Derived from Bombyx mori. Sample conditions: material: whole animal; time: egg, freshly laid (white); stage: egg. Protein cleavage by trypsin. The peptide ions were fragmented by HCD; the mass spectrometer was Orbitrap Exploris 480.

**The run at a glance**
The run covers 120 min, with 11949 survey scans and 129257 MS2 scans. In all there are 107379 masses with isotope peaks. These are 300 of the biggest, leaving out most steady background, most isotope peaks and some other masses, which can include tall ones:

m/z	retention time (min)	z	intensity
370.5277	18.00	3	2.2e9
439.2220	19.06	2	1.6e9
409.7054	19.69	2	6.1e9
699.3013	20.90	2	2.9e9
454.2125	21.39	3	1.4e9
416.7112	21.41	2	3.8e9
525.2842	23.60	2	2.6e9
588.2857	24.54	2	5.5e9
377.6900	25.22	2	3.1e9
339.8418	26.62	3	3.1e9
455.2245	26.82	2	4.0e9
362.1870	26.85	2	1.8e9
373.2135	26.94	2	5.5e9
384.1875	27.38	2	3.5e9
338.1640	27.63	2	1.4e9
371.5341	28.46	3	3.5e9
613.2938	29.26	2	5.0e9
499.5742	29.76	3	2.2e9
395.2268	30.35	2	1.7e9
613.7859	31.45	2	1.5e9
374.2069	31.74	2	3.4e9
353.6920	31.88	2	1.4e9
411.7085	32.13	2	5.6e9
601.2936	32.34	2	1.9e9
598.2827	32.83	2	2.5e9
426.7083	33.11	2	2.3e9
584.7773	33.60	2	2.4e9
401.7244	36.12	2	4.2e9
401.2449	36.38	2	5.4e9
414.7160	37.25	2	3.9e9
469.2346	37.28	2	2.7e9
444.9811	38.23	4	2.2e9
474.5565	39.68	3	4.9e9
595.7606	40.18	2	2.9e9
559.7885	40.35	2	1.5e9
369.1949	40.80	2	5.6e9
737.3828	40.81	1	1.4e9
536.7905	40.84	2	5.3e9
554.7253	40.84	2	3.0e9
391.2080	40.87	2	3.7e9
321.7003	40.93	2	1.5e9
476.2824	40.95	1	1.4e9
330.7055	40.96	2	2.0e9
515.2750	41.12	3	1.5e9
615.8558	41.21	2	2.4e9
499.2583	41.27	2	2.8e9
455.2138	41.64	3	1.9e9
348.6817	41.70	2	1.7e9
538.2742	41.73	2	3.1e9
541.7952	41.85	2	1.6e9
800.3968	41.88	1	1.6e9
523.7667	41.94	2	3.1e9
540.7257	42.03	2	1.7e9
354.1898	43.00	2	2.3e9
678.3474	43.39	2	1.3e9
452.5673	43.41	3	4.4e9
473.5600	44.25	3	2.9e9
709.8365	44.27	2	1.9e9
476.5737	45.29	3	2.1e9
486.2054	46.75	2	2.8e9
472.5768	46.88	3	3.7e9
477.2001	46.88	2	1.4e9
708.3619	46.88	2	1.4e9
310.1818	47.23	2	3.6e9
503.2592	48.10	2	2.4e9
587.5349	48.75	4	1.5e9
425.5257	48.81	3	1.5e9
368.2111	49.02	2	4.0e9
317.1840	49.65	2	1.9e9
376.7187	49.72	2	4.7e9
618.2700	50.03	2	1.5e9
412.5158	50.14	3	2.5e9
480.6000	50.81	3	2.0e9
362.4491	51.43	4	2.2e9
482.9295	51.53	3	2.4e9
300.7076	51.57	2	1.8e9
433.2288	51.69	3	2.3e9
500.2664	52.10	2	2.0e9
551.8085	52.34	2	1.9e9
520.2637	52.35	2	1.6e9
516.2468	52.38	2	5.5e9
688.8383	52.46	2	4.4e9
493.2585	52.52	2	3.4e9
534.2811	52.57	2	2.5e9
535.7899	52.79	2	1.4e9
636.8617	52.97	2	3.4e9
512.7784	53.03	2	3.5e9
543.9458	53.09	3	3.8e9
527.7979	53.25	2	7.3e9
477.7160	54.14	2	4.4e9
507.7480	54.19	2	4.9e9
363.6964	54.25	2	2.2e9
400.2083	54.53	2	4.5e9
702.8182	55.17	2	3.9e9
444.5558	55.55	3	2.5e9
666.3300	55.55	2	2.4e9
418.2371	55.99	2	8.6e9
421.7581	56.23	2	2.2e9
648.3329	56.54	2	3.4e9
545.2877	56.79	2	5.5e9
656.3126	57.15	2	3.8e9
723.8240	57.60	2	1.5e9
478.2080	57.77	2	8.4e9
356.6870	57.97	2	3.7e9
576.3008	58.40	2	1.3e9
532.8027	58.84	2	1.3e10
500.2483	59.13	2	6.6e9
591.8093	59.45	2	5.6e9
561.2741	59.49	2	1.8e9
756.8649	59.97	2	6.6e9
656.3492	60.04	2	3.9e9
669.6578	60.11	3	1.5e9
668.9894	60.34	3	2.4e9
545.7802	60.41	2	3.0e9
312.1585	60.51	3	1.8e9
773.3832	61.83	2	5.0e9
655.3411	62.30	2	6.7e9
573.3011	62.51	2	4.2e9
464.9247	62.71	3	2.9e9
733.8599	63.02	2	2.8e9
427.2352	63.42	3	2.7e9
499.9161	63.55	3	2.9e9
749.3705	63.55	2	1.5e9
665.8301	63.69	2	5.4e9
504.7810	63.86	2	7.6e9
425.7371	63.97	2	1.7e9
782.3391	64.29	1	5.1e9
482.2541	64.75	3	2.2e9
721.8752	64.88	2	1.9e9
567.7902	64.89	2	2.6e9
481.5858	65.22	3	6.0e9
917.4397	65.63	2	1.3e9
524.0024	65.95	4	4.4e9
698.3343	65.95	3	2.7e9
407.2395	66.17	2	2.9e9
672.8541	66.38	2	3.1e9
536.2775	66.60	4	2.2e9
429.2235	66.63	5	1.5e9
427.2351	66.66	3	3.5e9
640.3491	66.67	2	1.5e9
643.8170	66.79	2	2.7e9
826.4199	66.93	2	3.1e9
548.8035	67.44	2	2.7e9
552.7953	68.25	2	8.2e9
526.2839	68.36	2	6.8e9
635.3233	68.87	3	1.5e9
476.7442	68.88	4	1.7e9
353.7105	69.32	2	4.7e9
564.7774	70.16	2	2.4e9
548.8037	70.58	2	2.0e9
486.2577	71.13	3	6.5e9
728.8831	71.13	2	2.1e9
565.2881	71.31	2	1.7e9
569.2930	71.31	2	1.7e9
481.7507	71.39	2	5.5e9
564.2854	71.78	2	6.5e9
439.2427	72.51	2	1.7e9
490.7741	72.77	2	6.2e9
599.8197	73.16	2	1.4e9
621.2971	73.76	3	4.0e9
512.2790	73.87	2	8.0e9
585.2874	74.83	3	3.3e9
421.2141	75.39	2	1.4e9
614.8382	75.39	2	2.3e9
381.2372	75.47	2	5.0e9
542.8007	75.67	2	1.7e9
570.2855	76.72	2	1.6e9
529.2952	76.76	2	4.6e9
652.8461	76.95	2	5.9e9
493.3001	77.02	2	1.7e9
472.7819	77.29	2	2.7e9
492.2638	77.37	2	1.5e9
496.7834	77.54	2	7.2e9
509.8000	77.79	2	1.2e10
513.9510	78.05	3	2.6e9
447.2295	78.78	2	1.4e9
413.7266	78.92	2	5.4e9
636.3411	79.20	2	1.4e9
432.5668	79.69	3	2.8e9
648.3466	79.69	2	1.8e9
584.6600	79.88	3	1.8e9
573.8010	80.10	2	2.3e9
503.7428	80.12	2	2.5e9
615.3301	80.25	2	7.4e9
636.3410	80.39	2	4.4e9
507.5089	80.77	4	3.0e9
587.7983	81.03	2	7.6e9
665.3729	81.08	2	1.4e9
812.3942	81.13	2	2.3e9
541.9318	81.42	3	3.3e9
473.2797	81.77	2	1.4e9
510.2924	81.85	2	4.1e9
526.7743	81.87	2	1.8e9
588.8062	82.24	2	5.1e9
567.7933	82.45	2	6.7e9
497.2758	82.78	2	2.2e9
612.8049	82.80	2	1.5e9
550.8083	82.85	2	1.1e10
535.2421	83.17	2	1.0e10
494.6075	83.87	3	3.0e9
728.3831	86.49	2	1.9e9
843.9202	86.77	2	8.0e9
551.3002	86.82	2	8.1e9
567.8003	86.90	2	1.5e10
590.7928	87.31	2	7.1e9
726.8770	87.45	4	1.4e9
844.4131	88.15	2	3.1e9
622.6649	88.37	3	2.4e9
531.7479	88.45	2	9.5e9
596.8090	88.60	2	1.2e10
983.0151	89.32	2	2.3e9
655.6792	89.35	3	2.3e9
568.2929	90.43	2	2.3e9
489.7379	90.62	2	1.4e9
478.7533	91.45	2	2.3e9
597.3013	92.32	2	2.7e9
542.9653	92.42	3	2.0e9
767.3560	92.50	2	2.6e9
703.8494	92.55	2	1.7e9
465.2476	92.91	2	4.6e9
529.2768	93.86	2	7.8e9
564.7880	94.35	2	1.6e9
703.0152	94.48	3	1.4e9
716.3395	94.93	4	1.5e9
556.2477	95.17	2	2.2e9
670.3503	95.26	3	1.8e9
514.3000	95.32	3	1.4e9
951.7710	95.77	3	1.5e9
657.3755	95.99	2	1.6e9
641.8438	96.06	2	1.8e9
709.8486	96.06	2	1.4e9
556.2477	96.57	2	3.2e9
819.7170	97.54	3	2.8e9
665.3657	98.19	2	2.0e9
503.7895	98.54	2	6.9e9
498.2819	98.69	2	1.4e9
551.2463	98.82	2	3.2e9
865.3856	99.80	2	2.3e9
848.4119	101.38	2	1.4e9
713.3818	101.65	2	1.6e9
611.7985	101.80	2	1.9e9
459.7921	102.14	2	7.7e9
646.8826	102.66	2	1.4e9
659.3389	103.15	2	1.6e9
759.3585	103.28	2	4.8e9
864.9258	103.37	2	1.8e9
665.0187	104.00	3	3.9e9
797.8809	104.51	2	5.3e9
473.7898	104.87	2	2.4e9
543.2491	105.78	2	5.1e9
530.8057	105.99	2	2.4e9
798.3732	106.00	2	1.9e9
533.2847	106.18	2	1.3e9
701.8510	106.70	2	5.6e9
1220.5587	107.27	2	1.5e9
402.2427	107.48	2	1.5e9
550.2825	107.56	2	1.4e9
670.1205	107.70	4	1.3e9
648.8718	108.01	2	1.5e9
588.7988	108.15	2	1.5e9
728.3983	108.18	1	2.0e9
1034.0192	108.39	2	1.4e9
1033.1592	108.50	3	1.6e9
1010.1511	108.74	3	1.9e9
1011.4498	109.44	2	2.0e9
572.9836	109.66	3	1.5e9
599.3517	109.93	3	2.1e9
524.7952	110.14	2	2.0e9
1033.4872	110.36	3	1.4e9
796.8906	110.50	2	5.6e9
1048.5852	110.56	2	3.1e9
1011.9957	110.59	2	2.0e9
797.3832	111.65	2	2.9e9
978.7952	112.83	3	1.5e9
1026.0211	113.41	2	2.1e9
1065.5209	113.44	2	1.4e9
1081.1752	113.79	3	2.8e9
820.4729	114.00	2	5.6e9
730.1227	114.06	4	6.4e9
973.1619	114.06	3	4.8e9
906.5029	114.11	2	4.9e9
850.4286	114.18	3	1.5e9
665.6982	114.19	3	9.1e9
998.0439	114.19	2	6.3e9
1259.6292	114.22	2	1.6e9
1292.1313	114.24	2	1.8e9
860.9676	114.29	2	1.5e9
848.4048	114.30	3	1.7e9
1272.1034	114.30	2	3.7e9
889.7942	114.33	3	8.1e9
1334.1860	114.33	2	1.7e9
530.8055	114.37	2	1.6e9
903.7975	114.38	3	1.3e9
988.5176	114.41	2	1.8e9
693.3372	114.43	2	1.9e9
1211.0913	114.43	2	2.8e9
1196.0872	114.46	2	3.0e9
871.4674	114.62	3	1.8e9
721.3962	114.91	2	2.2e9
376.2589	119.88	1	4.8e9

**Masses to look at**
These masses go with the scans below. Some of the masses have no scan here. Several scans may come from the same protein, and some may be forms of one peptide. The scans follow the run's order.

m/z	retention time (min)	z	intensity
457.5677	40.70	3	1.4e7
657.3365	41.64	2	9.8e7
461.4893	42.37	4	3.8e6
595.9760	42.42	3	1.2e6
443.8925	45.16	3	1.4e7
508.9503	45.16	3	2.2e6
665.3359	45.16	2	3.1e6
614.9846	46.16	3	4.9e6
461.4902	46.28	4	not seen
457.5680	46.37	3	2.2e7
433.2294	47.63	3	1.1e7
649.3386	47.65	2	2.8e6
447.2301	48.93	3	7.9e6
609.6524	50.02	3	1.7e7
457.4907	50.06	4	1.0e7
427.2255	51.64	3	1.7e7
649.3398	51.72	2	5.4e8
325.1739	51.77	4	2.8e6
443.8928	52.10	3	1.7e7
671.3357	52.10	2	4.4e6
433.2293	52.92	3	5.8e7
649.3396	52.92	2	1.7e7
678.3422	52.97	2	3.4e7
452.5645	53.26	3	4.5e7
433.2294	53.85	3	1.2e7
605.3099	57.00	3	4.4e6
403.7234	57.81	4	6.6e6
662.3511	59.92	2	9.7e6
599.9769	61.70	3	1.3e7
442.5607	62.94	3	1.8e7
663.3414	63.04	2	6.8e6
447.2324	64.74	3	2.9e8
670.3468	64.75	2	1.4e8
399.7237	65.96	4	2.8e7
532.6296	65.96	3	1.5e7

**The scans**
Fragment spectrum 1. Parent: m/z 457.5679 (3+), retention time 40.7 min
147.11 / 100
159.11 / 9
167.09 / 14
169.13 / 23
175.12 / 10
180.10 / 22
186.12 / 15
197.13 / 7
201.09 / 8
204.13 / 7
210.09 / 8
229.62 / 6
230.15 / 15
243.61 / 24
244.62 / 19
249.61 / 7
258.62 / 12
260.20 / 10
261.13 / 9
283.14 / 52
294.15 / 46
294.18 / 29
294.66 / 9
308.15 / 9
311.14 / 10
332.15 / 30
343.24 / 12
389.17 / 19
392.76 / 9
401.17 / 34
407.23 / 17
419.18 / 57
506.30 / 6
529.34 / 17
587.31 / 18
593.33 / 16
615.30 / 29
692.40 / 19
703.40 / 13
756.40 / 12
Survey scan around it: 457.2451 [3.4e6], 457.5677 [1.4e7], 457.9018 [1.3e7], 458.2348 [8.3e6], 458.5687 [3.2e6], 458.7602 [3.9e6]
Ions assigned: y1 = 147.11, b3 = 419.18, y2 = 294.15, b3-H2O = 401.17, b2 = 332.15, b5 = 615.30, internal-PV-CO = 169.13, y6-CH4SO = 692.40, a5 = 587.31, y5-CH4SO = 529.34, y3 = 407.23, y5 = 593.33, y2-CH4SO = 230.15, a1 = 167.09, y3-CH4SO = 343.24, b4^2+ = 258.62, y6 = 756.40, internal-IM(ox) = 261.13, b5^2+ = 308.15, b3-H2O^2+ = 201.09, b3^2+ = 210.09, internal-PV = 197.13, b4-H2O^2+ = 249.61, y4 = 506.30
Ranked matches:
#1 (cam)-HHSPVYSVIM(ox)K [30%]
#2 HH(cam)SPVYSVIM(ox)K [25%]
#3 H(cam)HSPVYSVIM(ox)K [20%]
Positional isomers that this scan does not fully resolve.

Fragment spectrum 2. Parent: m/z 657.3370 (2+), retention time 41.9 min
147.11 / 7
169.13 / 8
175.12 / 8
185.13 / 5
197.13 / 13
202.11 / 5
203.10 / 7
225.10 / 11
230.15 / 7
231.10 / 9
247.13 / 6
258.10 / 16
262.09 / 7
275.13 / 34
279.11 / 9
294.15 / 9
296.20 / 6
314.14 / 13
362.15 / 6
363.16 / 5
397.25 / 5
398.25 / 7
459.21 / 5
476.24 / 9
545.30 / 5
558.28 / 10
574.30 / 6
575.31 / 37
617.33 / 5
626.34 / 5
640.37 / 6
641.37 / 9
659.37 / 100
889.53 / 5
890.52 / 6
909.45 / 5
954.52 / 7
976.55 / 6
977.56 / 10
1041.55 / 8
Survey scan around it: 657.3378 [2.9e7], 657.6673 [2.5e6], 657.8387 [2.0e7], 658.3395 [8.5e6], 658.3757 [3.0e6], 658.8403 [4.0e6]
Ions assigned: b2 = 275.13, b5 = 558.28, y2 = 294.15, y2-CH4SO = 230.15, y1 = 147.11, a2 = 247.13, b4 = 459.21
Ranked matches:
#1 HHSPVYSVIM(ox)K [99%]

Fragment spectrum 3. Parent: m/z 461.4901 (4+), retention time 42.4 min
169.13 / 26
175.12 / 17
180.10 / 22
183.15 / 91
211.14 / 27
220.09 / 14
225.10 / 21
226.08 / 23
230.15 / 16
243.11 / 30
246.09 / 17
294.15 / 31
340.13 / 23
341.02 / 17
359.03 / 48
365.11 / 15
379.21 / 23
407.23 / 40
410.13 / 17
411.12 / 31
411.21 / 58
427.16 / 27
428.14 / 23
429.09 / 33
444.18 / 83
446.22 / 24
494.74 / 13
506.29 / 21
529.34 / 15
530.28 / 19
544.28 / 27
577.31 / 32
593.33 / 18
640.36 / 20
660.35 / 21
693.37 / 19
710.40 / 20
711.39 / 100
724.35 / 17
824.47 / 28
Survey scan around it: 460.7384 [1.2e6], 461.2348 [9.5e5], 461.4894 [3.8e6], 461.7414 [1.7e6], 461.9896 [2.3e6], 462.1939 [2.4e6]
Ions assigned: y3 = 407.23, y2 = 294.15, b9^2+ = 544.28, b7^2+ = 446.22, b4 = 530.28, y5 = 593.33, b2 = 246.09, y2-CH4SO = 230.15, y5-CH4SO = 529.34, b8^2+ = 494.74
Ranked matches:
#1 MNVK(cam)HHSPVYSVIM(ox)K [30%]
#2 MNVKHH(cam)SPVYSVIM(ox)K [20%]
#3 MNVKH(cam)HSPVYSVIM(ox)K [20%]
Positional isomers that this scan does not fully resolve.

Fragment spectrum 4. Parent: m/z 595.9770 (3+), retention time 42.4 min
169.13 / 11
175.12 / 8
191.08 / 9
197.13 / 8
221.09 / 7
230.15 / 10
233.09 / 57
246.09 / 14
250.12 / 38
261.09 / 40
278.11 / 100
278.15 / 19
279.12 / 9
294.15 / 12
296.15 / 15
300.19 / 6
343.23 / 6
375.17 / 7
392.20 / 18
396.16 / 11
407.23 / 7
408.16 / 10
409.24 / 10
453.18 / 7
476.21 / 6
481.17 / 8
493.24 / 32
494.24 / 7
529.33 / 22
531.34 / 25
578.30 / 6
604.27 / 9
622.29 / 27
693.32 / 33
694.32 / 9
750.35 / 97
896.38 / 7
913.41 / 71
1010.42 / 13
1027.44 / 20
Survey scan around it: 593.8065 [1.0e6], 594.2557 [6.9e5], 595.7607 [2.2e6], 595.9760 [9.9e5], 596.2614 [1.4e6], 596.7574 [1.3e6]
Ions assigned: y5-CH4SO = 529.33, b2 = 246.09, y2 = 294.15, y2-CH4SO = 230.15, y3 = 407.23, y3-CH4SO = 343.23
Ranked matches:
#1 MNVKHHSPVYSVIM(ox)K [60%]
Probably mixed in: YNYGAETNMK, charge 2, m/z 595.76; its peaks: b2 = 278.11, y2 = 278.15, y3 = 392.20, y4 = 493.24, y5 = 622.29, y6 = 693.32, y7 = 750.35, y8 = 913.41

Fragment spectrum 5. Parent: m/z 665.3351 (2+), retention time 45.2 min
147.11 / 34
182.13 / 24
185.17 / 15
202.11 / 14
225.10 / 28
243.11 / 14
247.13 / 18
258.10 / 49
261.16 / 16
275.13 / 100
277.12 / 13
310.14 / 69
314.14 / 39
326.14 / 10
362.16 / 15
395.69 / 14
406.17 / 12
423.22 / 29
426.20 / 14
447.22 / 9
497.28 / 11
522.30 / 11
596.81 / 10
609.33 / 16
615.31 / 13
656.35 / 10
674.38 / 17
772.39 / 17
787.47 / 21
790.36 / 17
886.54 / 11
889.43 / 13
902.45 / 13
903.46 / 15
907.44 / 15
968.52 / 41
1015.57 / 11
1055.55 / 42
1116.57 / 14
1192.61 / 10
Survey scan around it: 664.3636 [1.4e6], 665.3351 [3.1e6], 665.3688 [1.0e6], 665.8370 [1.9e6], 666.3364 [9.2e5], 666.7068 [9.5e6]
Against scan 2, the neutral mass is about 16.00 Da heavier. Shared peaks include scan 2's b2 and y1. Shifted by that mass: that scan's y2 to 310.14.
Ions assigned: b2 = 275.13, y2 = 310.14, y9 = 1055.55, y8 = 968.52, y1 = 147.11, y3 = 423.22, internal-HS = 225.10, a2 = 247.13, y6 = 772.39, b7-H2O = 790.36, y5 = 609.33, b3 = 362.16, b8 = 907.44, b7-H2O^2+ = 395.69, b8-H2O = 889.43, internal-IM(diox) = 277.12, y4 = 522.30, y10 = 1192.61, y10^2+ = 596.81, internal-SPVY = 447.22
Ranked matches:
#1 HHSPVYSVIM(diox)K [90%]

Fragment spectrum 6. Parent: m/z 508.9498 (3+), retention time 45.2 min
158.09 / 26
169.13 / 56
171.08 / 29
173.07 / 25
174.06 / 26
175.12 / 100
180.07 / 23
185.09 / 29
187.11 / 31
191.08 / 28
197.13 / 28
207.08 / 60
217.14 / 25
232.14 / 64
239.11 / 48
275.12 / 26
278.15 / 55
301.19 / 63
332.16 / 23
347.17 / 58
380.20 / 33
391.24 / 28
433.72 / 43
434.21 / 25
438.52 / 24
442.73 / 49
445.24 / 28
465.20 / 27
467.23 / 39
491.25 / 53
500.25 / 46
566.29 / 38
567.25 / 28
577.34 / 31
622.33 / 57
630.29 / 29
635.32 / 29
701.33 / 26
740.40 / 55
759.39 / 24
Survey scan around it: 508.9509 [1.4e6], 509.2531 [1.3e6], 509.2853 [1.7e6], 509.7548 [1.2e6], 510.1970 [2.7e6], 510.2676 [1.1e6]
Ions assigned: y6 = 740.40, y2 = 278.15, y5 = 577.34, y3 = 391.24
Ranked matches:
#1 VKHHSPVYSVIMK [80%]

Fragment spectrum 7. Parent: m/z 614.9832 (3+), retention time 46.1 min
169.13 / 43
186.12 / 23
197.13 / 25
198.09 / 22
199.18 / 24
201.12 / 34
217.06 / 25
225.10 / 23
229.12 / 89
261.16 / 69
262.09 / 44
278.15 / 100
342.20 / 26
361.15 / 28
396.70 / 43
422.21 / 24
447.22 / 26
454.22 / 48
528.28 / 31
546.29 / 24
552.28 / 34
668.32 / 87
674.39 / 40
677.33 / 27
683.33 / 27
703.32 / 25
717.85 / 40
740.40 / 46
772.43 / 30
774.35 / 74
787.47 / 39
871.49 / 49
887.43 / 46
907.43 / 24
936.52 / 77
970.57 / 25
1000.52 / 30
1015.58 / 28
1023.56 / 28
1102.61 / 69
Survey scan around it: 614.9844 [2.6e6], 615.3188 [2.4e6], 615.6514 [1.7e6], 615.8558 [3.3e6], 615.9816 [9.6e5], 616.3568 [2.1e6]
Ions assigned: y2 = 278.15, b11-H2O^2+ = 668.32, y8 = 936.52, b7^2+ = 454.22, y6 = 740.40, b2 = 262.09, b12-H2O^2+ = 717.85, b9^2+ = 552.28, b3 = 361.15, y9 = 1023.56, b11^2+ = 677.33, b5 = 683.33, internal-SPVY = 447.22, b7 = 907.43, internal-PVYSV = 546.29, b2-CH4SO = 198.09
Ranked matches:
#1 M(ox)NVK(cam)HHSPVYSVIMK [40%]
#2 M(ox)NVKH(cam)HSPVYSVIMK [30%]
Positional isomers that this scan does not fully resolve.

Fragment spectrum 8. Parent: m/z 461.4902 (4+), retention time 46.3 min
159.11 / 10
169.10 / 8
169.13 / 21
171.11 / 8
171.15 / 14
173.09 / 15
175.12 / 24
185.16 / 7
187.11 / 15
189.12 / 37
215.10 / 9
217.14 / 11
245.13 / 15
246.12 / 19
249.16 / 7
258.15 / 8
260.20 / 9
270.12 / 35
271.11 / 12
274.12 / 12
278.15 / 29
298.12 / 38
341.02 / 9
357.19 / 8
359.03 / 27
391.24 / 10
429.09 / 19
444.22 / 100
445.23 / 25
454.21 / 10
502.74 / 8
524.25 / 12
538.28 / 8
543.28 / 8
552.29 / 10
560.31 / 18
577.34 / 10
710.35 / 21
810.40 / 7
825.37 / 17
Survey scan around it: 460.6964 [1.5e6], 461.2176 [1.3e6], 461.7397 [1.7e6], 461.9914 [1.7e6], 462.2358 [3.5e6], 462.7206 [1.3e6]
Ions assigned: y2 = 278.15, y5-NH3 = 560.31, b7^2+ = 454.21, y3 = 391.24, y5 = 577.34, b9^2+ = 552.29, b9-H2O^2+ = 543.28, b8^2+ = 502.74
Ranked matches:
#1 M(ox)NVK(cam)HHSPVYSVIMK [25%]
#2 M(ox)NVKH(cam)HSPVYSVIMK [15%]
#3 M(ox)NVKHH(cam)SPVYSVIMK [15%]
#4 (cam)-M(ox)NVKHHSPVYSVIMK [10%]
Positional isomers that this scan does not fully resolve.

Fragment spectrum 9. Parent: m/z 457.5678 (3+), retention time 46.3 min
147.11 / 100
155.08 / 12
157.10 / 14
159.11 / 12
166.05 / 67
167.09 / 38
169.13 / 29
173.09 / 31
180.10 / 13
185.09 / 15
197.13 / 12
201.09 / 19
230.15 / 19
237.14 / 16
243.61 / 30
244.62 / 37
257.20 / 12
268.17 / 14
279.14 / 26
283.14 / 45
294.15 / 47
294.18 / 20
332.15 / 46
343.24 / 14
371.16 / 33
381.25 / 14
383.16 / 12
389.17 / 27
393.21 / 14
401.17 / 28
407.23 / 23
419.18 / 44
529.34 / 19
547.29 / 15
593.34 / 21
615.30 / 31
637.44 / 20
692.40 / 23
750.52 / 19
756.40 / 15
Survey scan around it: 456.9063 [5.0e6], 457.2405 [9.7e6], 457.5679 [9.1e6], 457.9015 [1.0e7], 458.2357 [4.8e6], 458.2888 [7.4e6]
Ions assigned: y1 = 147.11, y2 = 294.15, b2 = 332.15, b3 = 419.18, b5 = 615.30, b3-H2O = 401.17, y6-CH4SO = 692.40, y3 = 407.23, y5 = 593.34, y5-CH4SO = 529.34, b3-H2O^2+ = 201.09, y2-CH4SO = 230.15, y6 = 756.40, y3-CH4SO = 343.24
Ranked matches:
#1 HH(cam)SPVYSVIM(ox)K [35%]
#2 H(cam)HSPVYSVIM(ox)K [30%]
#3 (cam)-HHSPVYSVIM(ox)K [15%]
Positional isomers that this scan does not fully resolve.

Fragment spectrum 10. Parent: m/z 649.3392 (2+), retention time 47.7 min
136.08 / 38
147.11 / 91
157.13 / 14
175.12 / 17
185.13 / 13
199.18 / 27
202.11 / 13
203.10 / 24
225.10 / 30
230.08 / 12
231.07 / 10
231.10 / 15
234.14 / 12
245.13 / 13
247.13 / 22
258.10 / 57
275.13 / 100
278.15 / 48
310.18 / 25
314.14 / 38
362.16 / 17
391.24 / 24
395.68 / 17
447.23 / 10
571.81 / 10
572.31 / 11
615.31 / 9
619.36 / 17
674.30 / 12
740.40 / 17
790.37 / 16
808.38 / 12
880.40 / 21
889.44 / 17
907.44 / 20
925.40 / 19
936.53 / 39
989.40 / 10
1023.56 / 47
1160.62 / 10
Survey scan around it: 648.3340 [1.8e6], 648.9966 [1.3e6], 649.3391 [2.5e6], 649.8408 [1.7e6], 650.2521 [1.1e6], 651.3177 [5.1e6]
Compared with scan 2, the neutral mass is about 16.00 Da lighter. The peaks in common include that scan's b2 and y1. Moved by the same mass: scan 2's y2 to 278.15.
Ions assigned: b2 = 275.13, y1 = 147.11, y2 = 278.15, y9 = 1023.56, y8 = 936.53, imm(Y) = 136.08, internal-HS = 225.10, y3 = 391.24, a2 = 247.13, b8 = 907.44, b7-H2O^2+ = 395.68, b3 = 362.16, b8-H2O = 889.44, y6 = 740.40, b7-H2O = 790.37, b7 = 808.38, y10-H2O^2+ M+1 = 572.31, y10-H2O^2+ = 571.81, internal-SPVY = 447.23, y10 = 1160.62
Ranked matches:
#1 HHSPVYSVIMK [99%]

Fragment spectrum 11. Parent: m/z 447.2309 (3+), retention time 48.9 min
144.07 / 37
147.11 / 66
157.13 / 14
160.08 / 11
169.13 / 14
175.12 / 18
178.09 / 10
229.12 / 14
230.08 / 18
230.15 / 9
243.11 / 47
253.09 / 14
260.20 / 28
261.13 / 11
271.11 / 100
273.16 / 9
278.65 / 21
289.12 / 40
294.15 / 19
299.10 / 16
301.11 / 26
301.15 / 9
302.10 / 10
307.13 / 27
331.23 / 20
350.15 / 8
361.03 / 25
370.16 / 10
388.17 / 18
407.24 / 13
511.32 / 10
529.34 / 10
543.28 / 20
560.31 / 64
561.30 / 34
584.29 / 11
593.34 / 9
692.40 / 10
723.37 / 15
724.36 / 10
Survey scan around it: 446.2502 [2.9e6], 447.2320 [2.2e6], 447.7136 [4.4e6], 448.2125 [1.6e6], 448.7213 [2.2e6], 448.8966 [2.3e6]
Compared with scan 2, this peptide measures about 26.01 Da heavier. The peaks in common include that scan's y1 and y2. Shifted by that mass: that scan's b5 to 584.29.
Ions assigned: y1 = 147.11, b4^2+ = 243.11, y2 = 294.15, b3 = 388.17, y3 = 407.24, b5 = 584.29, y6-CH4SO = 692.40, b3-H2O = 370.16, y5-CH4SO = 529.34, y2-CH4SO = 230.15, y5 = 593.34
Ranked matches:
#1 (+26)-HHSPVYSVIM(ox)K [80%]

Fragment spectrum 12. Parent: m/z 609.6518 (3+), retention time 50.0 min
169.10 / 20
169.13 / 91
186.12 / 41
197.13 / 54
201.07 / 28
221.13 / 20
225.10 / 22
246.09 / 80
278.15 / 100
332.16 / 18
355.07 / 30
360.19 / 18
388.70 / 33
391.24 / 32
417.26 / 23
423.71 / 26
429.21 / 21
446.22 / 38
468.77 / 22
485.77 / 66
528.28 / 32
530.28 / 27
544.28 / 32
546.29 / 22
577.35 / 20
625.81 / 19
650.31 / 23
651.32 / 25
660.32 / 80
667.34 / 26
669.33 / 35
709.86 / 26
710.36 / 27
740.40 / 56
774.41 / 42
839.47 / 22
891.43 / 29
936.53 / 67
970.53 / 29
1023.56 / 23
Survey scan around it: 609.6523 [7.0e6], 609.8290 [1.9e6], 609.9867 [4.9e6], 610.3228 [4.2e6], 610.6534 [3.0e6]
Ions assigned: y2 = 278.15, internal-PV-CO = 169.13, b2 = 246.09, b11-H2O^2+ = 660.32, y8 = 936.53, y6 = 740.40, internal-PV = 197.13, b7^2+ = 446.22, b11^2+ = 669.33, y3 = 391.24, b9^2+ = 544.28, b7 = 891.43, b12-H2O^2+ M+1 = 710.36, b4 = 530.28, b12-H2O^2+ = 709.86, b5 = 667.34, y9 = 1023.56, b5-NH3 = 650.31, internal-PVYSV = 546.29, internal-HS = 225.10, y8^2+ = 468.77, y7 = 839.47, b10^2+ = 625.81, internal-PVY = 360.19
Ranked matches:
#1 MNVK(cam)HHSPVYSVIMK [40%]
#2 MNVKH(cam)HSPVYSVIMK [25%]
#3 MNVKHH(cam)SPVYSVIMK [5%]
Positional isomers that this scan does not fully resolve.

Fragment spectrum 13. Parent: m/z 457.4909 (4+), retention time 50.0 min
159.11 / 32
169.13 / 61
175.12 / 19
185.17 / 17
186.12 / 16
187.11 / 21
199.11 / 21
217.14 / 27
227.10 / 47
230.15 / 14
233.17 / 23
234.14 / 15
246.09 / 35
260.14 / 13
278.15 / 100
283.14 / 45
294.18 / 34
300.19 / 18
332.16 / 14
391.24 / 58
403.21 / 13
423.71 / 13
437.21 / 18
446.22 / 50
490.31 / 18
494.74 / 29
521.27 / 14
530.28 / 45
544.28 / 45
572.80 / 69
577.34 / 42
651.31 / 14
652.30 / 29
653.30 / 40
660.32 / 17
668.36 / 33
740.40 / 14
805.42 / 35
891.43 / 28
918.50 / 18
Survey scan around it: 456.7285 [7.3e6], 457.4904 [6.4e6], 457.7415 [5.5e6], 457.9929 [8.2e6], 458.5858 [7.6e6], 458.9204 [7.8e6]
Ions assigned: y2 = 278.15, y3 = 391.24, b7^2+ = 446.22, b9^2+ = 544.28, b4 = 530.28, y5 = 577.34, b2 = 246.09, internal-SV-CO = 159.11, b8^2+ = 494.74, b7 = 891.43, internal-SV = 187.11, internal-SVI = 300.19, y4 = 490.31, b7-H2O^2+ = 437.21, b11-H2O^2+ = 660.32, y6 = 740.40, y2-H2O = 260.14
Ranked matches:
#1 MNVK(cam)HHSPVYSVIMK [30%]
#2 MNVKH(cam)HSPVYSVIMK [20%]
#3 MNVKHH(cam)SPVYSVIMK [20%]
Positional isomers that this scan does not fully resolve.

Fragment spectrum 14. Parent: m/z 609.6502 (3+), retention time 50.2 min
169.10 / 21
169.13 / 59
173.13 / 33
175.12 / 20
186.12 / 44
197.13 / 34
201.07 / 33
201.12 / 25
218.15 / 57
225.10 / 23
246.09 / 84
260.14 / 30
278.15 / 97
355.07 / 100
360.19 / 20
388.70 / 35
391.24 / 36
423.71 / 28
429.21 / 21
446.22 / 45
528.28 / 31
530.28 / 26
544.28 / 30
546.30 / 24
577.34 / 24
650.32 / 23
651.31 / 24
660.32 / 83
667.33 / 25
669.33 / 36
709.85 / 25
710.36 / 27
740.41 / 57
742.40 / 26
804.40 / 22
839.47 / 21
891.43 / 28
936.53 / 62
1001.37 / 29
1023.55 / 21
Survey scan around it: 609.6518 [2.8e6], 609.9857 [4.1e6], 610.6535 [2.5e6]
Ions assigned: y2 = 278.15, b2 = 246.09, b11-H2O^2+ = 660.32, y8 = 936.53, internal-PV-CO = 169.13, y6 = 740.41, b7^2+ = 446.22, y3 = 391.24, b11^2+ = 669.33, internal-PV = 197.13, b9^2+ = 544.28, b7 = 891.43, b12-NH3^2+ = 710.36, b4 = 530.28, b5 = 667.33, b12-H2O^2+ = 709.85, internal-PVYSV = 546.30, y5 = 577.34, b5-NH3 = 650.32, internal-HS = 225.10, b6 = 804.40, y7 = 839.47, y9 = 1023.55, internal-PVY = 360.19
Ranked matches:
#1 MNVK(cam)HHSPVYSVIMK [35%]
#2 MNVKH(cam)HSPVYSVIMK [25%]
#3 MNVKHH(cam)SPVYSVIMK [10%]
Positional isomers that this scan does not fully resolve.

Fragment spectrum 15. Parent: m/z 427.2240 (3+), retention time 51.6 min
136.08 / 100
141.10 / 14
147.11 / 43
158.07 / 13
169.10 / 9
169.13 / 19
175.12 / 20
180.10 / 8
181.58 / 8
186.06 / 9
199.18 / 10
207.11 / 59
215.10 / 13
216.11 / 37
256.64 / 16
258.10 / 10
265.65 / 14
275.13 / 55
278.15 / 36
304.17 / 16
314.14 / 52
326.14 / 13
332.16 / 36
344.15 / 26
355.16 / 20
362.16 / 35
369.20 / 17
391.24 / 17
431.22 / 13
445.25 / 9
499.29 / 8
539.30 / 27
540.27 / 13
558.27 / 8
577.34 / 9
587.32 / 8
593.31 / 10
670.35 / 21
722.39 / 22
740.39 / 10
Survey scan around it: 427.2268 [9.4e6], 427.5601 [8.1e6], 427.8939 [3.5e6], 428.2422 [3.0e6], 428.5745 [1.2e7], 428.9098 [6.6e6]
Ions assigned: none made
Ranked matches: no peptide assigned

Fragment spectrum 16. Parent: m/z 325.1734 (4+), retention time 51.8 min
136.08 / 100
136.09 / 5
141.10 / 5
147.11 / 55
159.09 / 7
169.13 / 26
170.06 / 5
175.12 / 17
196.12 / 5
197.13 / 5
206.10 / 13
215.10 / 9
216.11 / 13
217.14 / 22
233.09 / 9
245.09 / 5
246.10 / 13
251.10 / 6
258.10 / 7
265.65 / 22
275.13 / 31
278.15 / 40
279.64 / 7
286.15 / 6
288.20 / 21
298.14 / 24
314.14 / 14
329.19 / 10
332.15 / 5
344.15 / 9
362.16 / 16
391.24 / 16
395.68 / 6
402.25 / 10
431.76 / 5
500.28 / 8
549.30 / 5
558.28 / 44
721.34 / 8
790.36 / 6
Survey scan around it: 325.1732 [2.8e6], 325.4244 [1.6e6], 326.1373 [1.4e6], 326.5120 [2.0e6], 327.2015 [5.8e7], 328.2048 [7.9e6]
The same neutral mass as scan 10, at another charge, but 4 min later. The peaks in common include that scan's b2, b3, y1, y2 and y3.
Ions assigned: imm(Y) = 136.08, y1 = 147.11, b5 = 558.28, y2 = 278.15, b2 = 275.13, internal-PV-CO = 169.13, y3 = 391.24, b3 = 362.16, internal-YS-H2O = 233.09, b3-H2O = 344.15, b6 = 721.34, b5^2+ = 279.64, b7-H2O^2+ = 395.68, internal-YS = 251.10, b7-H2O = 790.36, internal-PV = 197.13, y3^2+ = 196.12
Ranked matches:
#1 HHSPVYSVIMK [99%]

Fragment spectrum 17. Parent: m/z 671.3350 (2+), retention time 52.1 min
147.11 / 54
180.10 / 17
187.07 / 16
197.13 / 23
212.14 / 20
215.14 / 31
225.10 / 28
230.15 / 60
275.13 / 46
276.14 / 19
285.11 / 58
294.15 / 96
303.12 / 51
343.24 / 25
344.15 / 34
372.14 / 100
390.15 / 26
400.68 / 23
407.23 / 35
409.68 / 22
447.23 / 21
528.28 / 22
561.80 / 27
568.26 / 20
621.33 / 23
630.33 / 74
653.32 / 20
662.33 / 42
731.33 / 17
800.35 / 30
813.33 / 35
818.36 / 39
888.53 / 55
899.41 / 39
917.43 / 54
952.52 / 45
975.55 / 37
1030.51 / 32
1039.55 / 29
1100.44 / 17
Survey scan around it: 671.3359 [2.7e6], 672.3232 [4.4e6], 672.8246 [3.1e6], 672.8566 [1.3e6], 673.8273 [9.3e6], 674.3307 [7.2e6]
Compared with scan 2, this peptide measures about 28.00 Da heavier. Recurring here: that scan's y1 and y2. Moved by the same mass: that scan's b2 to 303.12.
Ions assigned: b3-H2O = 372.14, y2 = 294.15, y2-CH4SO = 230.15, b2-H2O = 285.11, y8-CH4SO = 888.53, y1 = 147.11, b8-H2O = 917.43, b2 = 303.12, a2 = 275.13, y8 = 952.52, p-H2O^2+ = 662.33, b7-H2O = 818.36, y9-CH4SO = 975.55, y3 = 407.23, b9-H2O = 1030.51, y9 = 1039.55, internal-HS = 225.10, b3 = 390.15, y3-CH4SO = 343.24, internal-PV = 197.13, b7-H2O^2+ = 409.68, internal-SPVY = 447.23, b5-H2O = 568.26, y2-H2O = 276.14, b6-H2O = 731.33
Ranked matches:
#1 (fo)-HHSPVYSVIM(ox)K [80%]

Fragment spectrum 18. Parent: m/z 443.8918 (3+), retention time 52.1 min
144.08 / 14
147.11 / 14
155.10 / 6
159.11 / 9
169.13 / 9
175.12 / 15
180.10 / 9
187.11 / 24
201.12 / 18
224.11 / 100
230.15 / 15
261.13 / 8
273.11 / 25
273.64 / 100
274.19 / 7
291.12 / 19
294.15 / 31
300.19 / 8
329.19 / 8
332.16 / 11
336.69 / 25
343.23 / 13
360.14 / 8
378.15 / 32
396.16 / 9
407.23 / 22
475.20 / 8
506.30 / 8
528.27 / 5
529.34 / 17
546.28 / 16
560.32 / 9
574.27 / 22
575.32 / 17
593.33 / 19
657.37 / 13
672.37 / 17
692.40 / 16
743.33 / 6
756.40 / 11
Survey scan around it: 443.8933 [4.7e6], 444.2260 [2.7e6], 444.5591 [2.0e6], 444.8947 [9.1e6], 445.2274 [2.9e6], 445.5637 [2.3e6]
Ions assigned: b3 = 378.15, y2 = 294.15, b2-H2O = 273.11, y3 = 407.23, b5 = 574.27, b2 = 291.12, y5 = 593.33, y5-CH4SO = 529.34, y6-CH4SO = 692.40, a5 = 546.28, y2-CH4SO = 230.15, y1 = 147.11, y3-CH4SO = 343.23, y6 = 756.40, b3-H2O = 360.14, b4 = 475.20, y4 = 506.30, internal-SVI = 300.19
Ranked matches:
#1 HH(ox)SPVYSVIM(ox)K [40%]
#2 H(ox)HSPVYSVIM(ox)K [35%]
Positional isomers that this scan does not fully resolve.

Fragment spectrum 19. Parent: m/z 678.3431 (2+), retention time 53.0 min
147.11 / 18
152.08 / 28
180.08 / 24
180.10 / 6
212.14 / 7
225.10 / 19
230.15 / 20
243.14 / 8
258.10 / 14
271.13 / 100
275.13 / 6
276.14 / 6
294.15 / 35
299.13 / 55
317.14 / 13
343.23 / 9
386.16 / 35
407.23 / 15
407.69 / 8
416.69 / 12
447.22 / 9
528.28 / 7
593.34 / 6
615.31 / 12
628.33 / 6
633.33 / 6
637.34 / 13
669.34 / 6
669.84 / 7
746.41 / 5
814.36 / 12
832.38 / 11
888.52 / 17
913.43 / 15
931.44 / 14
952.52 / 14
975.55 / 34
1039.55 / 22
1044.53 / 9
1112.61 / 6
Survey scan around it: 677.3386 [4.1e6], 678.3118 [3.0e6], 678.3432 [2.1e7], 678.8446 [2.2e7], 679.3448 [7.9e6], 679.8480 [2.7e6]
Against scan 2, this peptide measures about 42.01 Da heavier. Recurring here: scan 2's y1 and y2. Moved by the same mass: scan 2's b2 to 317.14.
Ions assigned: b2-H2O = 299.13, y2 = 294.15, b3-H2O = 386.16, y9-CH4SO = 975.55, a1 = 152.08, b1 = 180.08, y9 = 1039.55, y2-CH4SO = 230.15, internal-HS = 225.10, y1 = 147.11, y8-CH4SO = 888.52, y3 = 407.23, y8 = 952.52, b8-H2O = 931.44, b2 = 317.14, b7-H2O^2+ = 416.69, b7-H2O = 832.38, y3-CH4SO = 343.23, internal-SPVY = 447.22, b9-H2O = 1044.53, p-H2O^2+ M+1 = 669.84, p-H2O^2+ = 669.34, y2-H2O = 276.14, y10-CH4SO = 1112.61, y5 = 593.34
Ranked matches:
#1 (ac)-HHSPVYSVIM(ox)K [90%]

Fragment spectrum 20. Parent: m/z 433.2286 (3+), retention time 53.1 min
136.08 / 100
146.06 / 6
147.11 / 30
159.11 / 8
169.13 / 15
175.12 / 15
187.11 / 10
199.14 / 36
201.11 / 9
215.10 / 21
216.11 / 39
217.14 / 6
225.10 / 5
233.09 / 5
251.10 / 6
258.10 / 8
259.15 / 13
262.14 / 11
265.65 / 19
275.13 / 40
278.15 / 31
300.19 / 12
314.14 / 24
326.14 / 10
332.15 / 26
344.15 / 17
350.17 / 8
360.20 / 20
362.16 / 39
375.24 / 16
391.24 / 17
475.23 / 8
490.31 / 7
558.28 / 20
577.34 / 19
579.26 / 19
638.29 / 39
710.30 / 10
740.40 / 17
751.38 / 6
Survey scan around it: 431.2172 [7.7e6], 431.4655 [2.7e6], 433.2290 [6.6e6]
The same neutral mass as scan 10, in a different charge state, but 5 min later. Shared peaks include scan 10's b2, b3, y1, y2, y3 and y6.
Ions assigned: imm(Y) = 136.08, b2 = 275.13, b3 = 362.16, y2 = 278.15, y1 = 147.11, b5 = 558.28, y5 = 577.34, y6 = 740.40, b3-H2O = 344.15, y3 = 391.24, internal-SVI = 300.19, internal-SV = 187.11, internal-SV-CO = 159.11, internal-VYS = 350.17, y4 = 490.31, internal-YS = 251.10, internal-HS = 225.10, internal-YS-H2O = 233.09
Ranked matches:
#1 HHSPVYSVIMK [99%]

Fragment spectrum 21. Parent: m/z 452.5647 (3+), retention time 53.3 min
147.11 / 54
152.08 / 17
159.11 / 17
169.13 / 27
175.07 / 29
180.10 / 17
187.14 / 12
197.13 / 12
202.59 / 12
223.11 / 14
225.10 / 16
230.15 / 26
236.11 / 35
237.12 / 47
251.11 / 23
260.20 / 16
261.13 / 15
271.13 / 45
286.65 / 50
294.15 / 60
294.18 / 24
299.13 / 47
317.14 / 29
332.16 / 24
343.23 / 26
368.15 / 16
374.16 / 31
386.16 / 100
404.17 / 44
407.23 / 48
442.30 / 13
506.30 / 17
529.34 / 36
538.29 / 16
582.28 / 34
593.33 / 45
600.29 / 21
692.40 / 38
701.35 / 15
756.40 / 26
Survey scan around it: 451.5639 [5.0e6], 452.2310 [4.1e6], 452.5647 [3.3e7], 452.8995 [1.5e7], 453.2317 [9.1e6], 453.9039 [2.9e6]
The same neutral mass as scan 19, in a different charge state and at about the same time. Recurring here: scan 19's b2, y1, y2, y3 and y5.
Ions assigned: b3-H2O = 386.16, y2 = 294.15, y1 = 147.11, y3 = 407.23, b2-H2O = 299.13, y5 = 593.33, b3 = 404.17, y6-CH4SO = 692.40, y5-CH4SO = 529.34, b5-H2O = 582.28, b2 = 317.14, internal-PV-CO = 169.13, y3-CH4SO = 343.23, y2-CH4SO = 230.15, y6 = 756.40, b5 = 600.29, y4 = 506.30, a1 = 152.08, internal-HS = 225.10, internal-IM(ox) = 261.13, y4-CH4SO = 442.30, b3^2+ = 202.59, internal-PV = 197.13
Ranked matches:
#1 (ac)-HHSPVYSVIM(ox)K [90%]

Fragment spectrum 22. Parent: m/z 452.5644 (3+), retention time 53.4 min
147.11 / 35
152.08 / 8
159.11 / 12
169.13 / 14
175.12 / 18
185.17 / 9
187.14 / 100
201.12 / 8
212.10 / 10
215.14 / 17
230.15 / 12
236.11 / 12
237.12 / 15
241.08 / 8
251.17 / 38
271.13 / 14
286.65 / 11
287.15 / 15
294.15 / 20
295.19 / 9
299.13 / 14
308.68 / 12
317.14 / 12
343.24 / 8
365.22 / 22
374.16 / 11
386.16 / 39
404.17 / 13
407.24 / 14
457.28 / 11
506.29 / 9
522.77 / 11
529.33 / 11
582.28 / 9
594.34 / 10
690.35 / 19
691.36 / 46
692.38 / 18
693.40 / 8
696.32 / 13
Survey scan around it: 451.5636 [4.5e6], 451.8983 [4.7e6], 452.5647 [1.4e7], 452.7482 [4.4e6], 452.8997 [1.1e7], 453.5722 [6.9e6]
The same neutral mass as scan 19, in a different charge state and at about the same time. Shared peaks include that scan's b2, y1, y2 and y3.
Ions assigned: b3-H2O = 386.16, y1 = 147.11, y2 = 294.15, y3 = 407.24, b2-H2O = 299.13, b3 = 404.17, b2 = 317.14, y2-CH4SO = 230.15, b9-H2O^2+ = 522.77, y5-CH4SO = 529.33, y4 = 506.29, b5-H2O = 582.28, y3-CH4SO = 343.24, a1 = 152.08
Ranked matches:
#1 (ac)-HHSPVYSVIM(ox)K [90%]

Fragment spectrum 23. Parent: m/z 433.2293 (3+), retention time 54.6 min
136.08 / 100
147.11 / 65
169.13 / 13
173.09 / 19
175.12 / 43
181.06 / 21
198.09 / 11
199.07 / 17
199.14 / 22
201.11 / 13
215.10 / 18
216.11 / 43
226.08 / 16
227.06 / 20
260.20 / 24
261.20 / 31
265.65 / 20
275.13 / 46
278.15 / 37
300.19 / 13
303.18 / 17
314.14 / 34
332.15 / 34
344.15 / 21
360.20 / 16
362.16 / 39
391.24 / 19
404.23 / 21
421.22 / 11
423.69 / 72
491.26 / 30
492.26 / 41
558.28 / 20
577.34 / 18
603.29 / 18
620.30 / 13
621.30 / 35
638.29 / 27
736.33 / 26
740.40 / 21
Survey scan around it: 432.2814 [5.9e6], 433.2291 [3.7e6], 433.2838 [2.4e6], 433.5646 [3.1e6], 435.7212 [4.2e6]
The same neutral mass as scan 16, in a different charge state, but 3 min later. Shared peaks include that scan's b2, b3, b5, y1, y2 and y3.
Ions assigned: imm(Y) = 136.08, y1 = 147.11, b2 = 275.13, b3 = 362.16, y2 = 278.15, y6 = 740.40, b3-H2O = 344.15, b5 = 558.28, y3 = 391.24, y5 = 577.34, internal-SVI = 300.19, internal-HSPV = 421.22
Ranked matches:
#1 HHSPVYSVIMK [99%]

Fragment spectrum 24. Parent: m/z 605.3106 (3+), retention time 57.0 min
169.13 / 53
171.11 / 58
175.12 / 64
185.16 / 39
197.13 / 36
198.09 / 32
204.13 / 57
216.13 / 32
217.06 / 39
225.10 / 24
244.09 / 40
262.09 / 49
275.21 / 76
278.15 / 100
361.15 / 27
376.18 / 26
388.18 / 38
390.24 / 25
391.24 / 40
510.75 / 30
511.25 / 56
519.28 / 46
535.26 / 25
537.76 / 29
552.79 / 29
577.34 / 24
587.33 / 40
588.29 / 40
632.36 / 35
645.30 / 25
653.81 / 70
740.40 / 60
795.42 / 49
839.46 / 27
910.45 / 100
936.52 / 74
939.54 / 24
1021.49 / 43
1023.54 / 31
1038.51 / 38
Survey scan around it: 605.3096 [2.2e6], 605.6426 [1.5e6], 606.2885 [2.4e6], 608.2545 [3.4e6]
Relative to scan 23, this peptide measures about 516.24 Da heavier. Shared peaks include that scan's y2, y3, y5 and y6.
Ions assigned: y2 = 278.15, y8 = 936.52, b11-H2O^2+ = 653.81, y6 = 740.40, b2 = 262.09, y3 = 391.24, b2-CH4SO = 198.09, y9 = 1023.54, b9^2+ = 537.76, y7 = 839.46, b3 = 361.15, y5 = 577.34
Ranked matches:
#1 M(ox)NVK(fo)HHSPVYSVIMK [80%]

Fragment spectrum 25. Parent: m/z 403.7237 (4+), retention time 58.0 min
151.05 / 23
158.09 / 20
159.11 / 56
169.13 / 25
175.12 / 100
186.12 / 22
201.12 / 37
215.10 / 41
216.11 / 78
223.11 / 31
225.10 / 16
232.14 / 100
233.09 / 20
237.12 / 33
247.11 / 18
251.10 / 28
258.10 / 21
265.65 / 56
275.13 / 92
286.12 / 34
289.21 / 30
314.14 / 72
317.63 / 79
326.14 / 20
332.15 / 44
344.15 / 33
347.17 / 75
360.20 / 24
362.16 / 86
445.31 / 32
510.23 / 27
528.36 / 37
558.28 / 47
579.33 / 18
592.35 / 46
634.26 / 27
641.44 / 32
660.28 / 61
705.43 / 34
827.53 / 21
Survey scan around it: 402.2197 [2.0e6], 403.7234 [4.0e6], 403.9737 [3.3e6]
Against scan 2, this peptide measures about 298.21 Da heavier. The peaks in common include scan 2's b2 and b5. Moved by the same mass: scan 2's y1 to 445.31 (y3 here), y2 to 592.35 (y4 here).
Ions assigned: b2 = 275.13, b3 = 362.16, b5 = 558.28, y4 = 592.35, y5 = 705.43, b3-H2O = 344.15, y3 = 445.31, y5-CH4SO = 641.44, y7-CH4SO = 827.53
Ranked matches:
#1 HHSPVYSVIM(ox)K(cam)LK [50%]
#2 HHSPVYSVIM(ox)KLK(cam) [20%]
Positional isomers that this scan does not fully resolve.

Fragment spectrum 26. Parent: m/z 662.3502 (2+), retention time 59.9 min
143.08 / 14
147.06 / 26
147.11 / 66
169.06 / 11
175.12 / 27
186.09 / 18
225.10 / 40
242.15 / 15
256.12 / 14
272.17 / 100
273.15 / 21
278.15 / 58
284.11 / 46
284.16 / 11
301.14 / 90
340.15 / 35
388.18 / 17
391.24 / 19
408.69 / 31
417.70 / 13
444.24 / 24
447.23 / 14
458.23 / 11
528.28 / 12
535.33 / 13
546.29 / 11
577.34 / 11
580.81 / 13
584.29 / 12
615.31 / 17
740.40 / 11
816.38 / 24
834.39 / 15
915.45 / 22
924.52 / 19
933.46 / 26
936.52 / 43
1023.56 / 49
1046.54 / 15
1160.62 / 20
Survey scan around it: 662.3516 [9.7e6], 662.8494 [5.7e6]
Ions assigned: b2 = 301.14, y1 = 147.11, y2 = 278.15, y9 = 1023.56, y8 = 936.52, internal-HS = 225.10, b7-H2O^2+ = 408.69, b8 = 933.46, b7-H2O = 816.38, b8-H2O = 915.45, a2 = 273.15, y10 = 1160.62, y3 = 391.24, b3 = 388.18, b7 = 834.39, b9 = 1046.54, internal-SPVY = 447.23, b7^2+ = 417.70, y10^2+ = 580.81, b5 = 584.29, y6 = 740.40, b8-H2O^2+ = 458.23, y5 = 577.34, internal-SPV = 284.16, internal-PVYSV = 546.29
Ranked matches:
#1 (+26)-HHSPVYSVIMK [45%]

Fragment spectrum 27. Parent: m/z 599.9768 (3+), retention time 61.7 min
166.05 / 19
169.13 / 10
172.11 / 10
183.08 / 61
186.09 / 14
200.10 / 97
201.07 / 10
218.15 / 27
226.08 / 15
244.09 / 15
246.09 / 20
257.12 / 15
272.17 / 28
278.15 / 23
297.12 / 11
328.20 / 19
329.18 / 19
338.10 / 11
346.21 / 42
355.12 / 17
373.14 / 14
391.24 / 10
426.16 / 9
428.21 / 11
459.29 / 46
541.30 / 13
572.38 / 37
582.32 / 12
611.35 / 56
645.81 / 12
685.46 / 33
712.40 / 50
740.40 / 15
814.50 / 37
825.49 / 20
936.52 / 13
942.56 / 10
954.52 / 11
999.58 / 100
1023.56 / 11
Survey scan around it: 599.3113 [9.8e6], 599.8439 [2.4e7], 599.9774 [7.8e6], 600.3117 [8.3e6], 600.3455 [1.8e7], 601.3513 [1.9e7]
Ions assigned: y2 = 278.15, b2 = 246.09, y6 = 740.40, y8 = 936.52, b11-H2O^2+ = 645.81, y9 = 1023.56, y3 = 391.24
Ranked matches:
#1 MNVK(fo)HHSPVYSVIMK [30%]

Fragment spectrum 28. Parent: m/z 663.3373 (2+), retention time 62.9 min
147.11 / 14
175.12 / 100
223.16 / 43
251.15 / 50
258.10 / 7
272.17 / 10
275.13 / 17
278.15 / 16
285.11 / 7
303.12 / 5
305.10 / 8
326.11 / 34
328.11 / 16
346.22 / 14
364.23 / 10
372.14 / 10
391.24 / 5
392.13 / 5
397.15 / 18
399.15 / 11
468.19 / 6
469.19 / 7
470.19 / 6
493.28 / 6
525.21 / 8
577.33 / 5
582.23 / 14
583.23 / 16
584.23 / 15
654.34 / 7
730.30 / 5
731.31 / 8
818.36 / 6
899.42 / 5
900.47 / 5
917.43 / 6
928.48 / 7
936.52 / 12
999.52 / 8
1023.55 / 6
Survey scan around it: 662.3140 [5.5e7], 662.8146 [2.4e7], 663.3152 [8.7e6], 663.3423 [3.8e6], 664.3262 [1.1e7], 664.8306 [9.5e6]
Compared with scan 23, this peptide measures about 27.99 Da heavier. Recurring here: that scan's y1, y2 and y3. Moved by the same mass: that scan's b2 to 303.12.
Ions assigned: a2 = 275.13, y2 = 278.15, y1 = 147.11, y8 = 936.52, b3-H2O = 372.14, b2-H2O = 285.11, p-H2O^2+ = 654.34, b4-H2O = 469.19, y9 = 1023.55, b8-H2O = 917.43, b7-H2O = 818.36, y3 = 391.24, b2 = 303.12
Ranked matches:
#1 (fo)-HHSPVYSVIMK [80%]
#2 HHS(fo)PVYSVIMK [5%]
Positional isomers that this scan does not fully resolve.

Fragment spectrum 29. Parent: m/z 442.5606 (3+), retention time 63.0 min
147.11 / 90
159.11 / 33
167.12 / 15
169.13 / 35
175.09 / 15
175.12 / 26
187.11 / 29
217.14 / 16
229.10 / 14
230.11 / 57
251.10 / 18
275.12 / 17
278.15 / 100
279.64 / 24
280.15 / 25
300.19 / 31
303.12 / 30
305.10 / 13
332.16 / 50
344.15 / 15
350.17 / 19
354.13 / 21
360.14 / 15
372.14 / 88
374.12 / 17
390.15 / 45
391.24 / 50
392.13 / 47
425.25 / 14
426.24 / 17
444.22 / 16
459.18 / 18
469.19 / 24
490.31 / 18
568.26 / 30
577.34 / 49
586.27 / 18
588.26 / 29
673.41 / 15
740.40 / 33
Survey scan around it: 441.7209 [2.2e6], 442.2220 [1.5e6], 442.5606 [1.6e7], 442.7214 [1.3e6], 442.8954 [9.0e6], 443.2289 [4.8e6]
Compared with scan 23, the neutral mass is about 27.99 Da heavier. Recurring here: that scan's y1, y2, y3, y5 and y6. Shifted by that mass: that scan's b2 to 303.12, b3 to 390.15, b5 to 586.27.
Ions assigned: y2 = 278.15, y1 = 147.11, b3-H2O = 372.14, y3 = 391.24, internal-VYS-H2O = 332.16, y5 = 577.34, b3 = 390.15, internal-SV-CO = 159.11, y6 = 740.40, internal-SVI = 300.19, b2 = 303.12, b5-H2O = 568.26, internal-SV = 187.11, b4-H2O = 469.19, internal-VYS = 350.17, internal-YS = 251.10, y4 = 490.31, b5 = 586.27, a2 = 275.12
Ranked matches:
#1 (fo)-HHSPVYSVIMK [85%]

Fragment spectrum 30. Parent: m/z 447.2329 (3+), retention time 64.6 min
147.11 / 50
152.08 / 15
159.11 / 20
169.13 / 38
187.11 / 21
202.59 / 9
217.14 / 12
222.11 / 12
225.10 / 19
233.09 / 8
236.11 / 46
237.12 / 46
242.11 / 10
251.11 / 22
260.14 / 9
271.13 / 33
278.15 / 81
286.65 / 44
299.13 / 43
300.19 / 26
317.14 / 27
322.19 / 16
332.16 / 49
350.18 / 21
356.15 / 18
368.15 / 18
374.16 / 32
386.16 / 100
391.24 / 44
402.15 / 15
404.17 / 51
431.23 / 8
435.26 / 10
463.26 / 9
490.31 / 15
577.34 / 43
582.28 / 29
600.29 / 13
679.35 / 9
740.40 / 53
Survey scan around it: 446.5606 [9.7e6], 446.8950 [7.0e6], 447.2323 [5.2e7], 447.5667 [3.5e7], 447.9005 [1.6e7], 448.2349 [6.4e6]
Compared with scan 22, the neutral mass is about 15.99 Da lighter. Shared peaks include that scan's b2, b3 and y1. Moved by the same mass: scan 22's y2 to 278.15, y3 to 391.24, y4 to 490.31.
Ions assigned: b3-H2O = 386.16, y2 = 278.15, y6 = 740.40, b3 = 404.17, y1 = 147.11, y3 = 391.24, b2-H2O = 299.13, y5 = 577.34, b5-H2O = 582.28, b2 = 317.14, internal-SVI = 300.19, internal-SV = 187.11, internal-SV-CO = 159.11, internal-HS = 225.10, y4 = 490.31, a1 = 152.08, b5 = 600.29, b4-H2O^2+ = 242.11, b3^2+ = 202.59, y2-H2O = 260.14, internal-YSVI = 463.26, internal-SVIM = 431.23
Ranked matches:
#1 (ac)-HHSPVYSVIMK [90%]

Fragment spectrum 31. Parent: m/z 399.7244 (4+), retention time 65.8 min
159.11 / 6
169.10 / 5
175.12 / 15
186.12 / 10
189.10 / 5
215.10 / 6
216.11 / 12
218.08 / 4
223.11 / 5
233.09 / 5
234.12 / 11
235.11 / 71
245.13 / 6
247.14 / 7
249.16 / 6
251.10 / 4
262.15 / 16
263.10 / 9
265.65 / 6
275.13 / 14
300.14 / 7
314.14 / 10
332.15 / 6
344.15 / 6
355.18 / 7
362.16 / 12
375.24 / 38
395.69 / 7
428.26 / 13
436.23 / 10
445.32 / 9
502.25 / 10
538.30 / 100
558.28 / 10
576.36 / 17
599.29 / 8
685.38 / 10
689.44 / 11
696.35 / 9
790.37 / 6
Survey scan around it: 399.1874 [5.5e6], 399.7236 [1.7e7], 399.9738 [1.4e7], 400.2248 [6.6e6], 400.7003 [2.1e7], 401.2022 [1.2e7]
Compared with scan 23, the neutral mass is about 298.20 Da heavier. Recurring here: that scan's b2, b3 and b5. Shifted by that mass: scan 23's y1 to 445.32 (y3 here), y2 to 576.36 (y4 here), y3 to 689.44 (y5 here).
Ions assigned: y4 = 576.36, b2 = 275.13, b3 = 362.16, y5 = 689.44, b5 = 558.28, y3 = 445.32, b7-H2O^2+ = 395.69, b7-H2O = 790.37, b3-H2O = 344.15
Ranked matches:
#1 HHSPVYSVIMK(cam)LK [55%]
#2 HHSPVYSVIMKLK(cam) [15%]
Positional isomers that this scan does not fully resolve.

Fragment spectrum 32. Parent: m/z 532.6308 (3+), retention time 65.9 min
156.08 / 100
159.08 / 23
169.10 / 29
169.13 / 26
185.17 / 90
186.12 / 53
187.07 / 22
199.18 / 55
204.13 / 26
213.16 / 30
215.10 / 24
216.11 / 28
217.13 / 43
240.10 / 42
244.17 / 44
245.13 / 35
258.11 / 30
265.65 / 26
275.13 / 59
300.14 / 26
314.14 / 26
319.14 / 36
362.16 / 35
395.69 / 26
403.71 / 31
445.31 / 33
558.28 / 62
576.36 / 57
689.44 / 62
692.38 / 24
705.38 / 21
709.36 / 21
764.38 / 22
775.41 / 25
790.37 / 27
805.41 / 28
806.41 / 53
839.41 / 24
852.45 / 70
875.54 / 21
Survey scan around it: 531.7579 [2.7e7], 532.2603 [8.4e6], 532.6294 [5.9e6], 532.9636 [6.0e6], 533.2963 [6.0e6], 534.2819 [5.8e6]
Ions assigned: b5 = 558.28, y5 = 689.44, b2 = 275.13, y4 = 576.36, b3 = 362.16, y3 = 445.31, b7-H2O = 790.37, b7-H2O^2+ = 395.69, y7 = 875.54
Ranked matches:
#1 HHSPVYSVIMK(cam)LK [40%]
#2 HHSPVYSVIMKLK(cam) [35%]
Positional isomers that this scan does not fully resolve.

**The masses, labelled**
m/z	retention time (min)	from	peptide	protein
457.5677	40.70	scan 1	(cam)-HHSPVYSVIM(ox)K (only a guess)	Egg-specific protein (Q17219), if the peptide is right
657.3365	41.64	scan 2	HHSPVYSVIM(ox)K	Egg-specific protein (Q17219)
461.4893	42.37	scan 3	MNVK(cam)HHSPVYSVIM(ox)K (only a guess)	Egg-specific protein (Q17219), if the peptide is right
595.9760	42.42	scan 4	MNVKHHSPVYSVIM(ox)K (uncertain)	Egg-specific protein (Q17219), if the peptide is right
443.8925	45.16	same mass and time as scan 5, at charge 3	HHSPVYSVIM(diox)K	Egg-specific protein (Q17219)
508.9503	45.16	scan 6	VKHHSPVYSVIMK (uncertain)	Egg-specific protein (Q17219), if the peptide is right
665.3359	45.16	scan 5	HHSPVYSVIM(diox)K	Egg-specific protein (Q17219)
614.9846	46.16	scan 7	M(ox)NVK(cam)HHSPVYSVIMK (only a guess)	Egg-specific protein (Q17219), if the peptide is right
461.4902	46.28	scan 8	M(ox)NVK(cam)HHSPVYSVIMK (only a guess)	Egg-specific protein (Q17219), if the peptide is right
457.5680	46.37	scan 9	HH(cam)SPVYSVIM(ox)K (only a guess)	Egg-specific protein (Q17219), if the peptide is right
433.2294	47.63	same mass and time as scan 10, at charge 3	HHSPVYSVIMK	Egg-specific protein (Q17219)
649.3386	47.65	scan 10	HHSPVYSVIMK	Egg-specific protein (Q17219)
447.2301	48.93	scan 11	(+26)-HHSPVYSVIM(ox)K (uncertain)	Egg-specific protein (Q17219), if the peptide is right
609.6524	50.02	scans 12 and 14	MNVK(cam)HHSPVYSVIMK (only a guess)	Egg-specific protein (Q17219), if the peptide is right
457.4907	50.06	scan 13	MNVK(cam)HHSPVYSVIMK (only a guess)	Egg-specific protein (Q17219), if the peptide is right
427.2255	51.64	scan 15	no label	-
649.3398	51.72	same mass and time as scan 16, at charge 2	HHSPVYSVIMK	Egg-specific protein (Q17219)
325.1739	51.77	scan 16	HHSPVYSVIMK	Egg-specific protein (Q17219)
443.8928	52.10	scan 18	HH(ox)SPVYSVIM(ox)K (only a guess)	Egg-specific protein (Q17219), if the peptide is right
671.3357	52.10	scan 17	(fo)-HHSPVYSVIM(ox)K (uncertain)	Egg-specific protein (Q17219), if the peptide is right
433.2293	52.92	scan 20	HHSPVYSVIMK	Egg-specific protein (Q17219)
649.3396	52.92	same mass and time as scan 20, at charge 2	HHSPVYSVIMK	Egg-specific protein (Q17219)
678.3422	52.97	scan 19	(ac)-HHSPVYSVIM(ox)K	Egg-specific protein (Q17219)
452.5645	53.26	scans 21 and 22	(ac)-HHSPVYSVIM(ox)K	Egg-specific protein (Q17219)
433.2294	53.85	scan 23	HHSPVYSVIMK	Egg-specific protein (Q17219)
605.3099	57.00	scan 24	M(ox)NVK(fo)HHSPVYSVIMK (uncertain)	Egg-specific protein (Q17219), if the peptide is right
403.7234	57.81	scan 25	HHSPVYSVIM(ox)K(cam)LK (uncertain)	Egg-specific protein (Q17219), if the peptide is right
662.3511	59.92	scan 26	(+26)-HHSPVYSVIMK (only a guess)	Egg-specific protein (Q17219), if the peptide is right
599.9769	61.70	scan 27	MNVK(fo)HHSPVYSVIMK (only a guess)	Egg-specific protein (Q17219), if the peptide is right
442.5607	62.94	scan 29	(fo)-HHSPVYSVIMK	Egg-specific protein (Q17219)
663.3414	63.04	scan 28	(fo)-HHSPVYSVIMK (site uncertain)	Egg-specific protein (Q17219)
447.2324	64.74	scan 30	(ac)-HHSPVYSVIMK	Egg-specific protein (Q17219)
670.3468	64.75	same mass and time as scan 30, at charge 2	(ac)-HHSPVYSVIMK	Egg-specific protein (Q17219)
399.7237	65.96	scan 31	HHSPVYSVIMK(cam)LK (uncertain)	Egg-specific protein (Q17219), if the peptide is right
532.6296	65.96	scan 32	HHSPVYSVIMK(cam)LK (only a guess)	Egg-specific protein (Q17219), if the peptide is right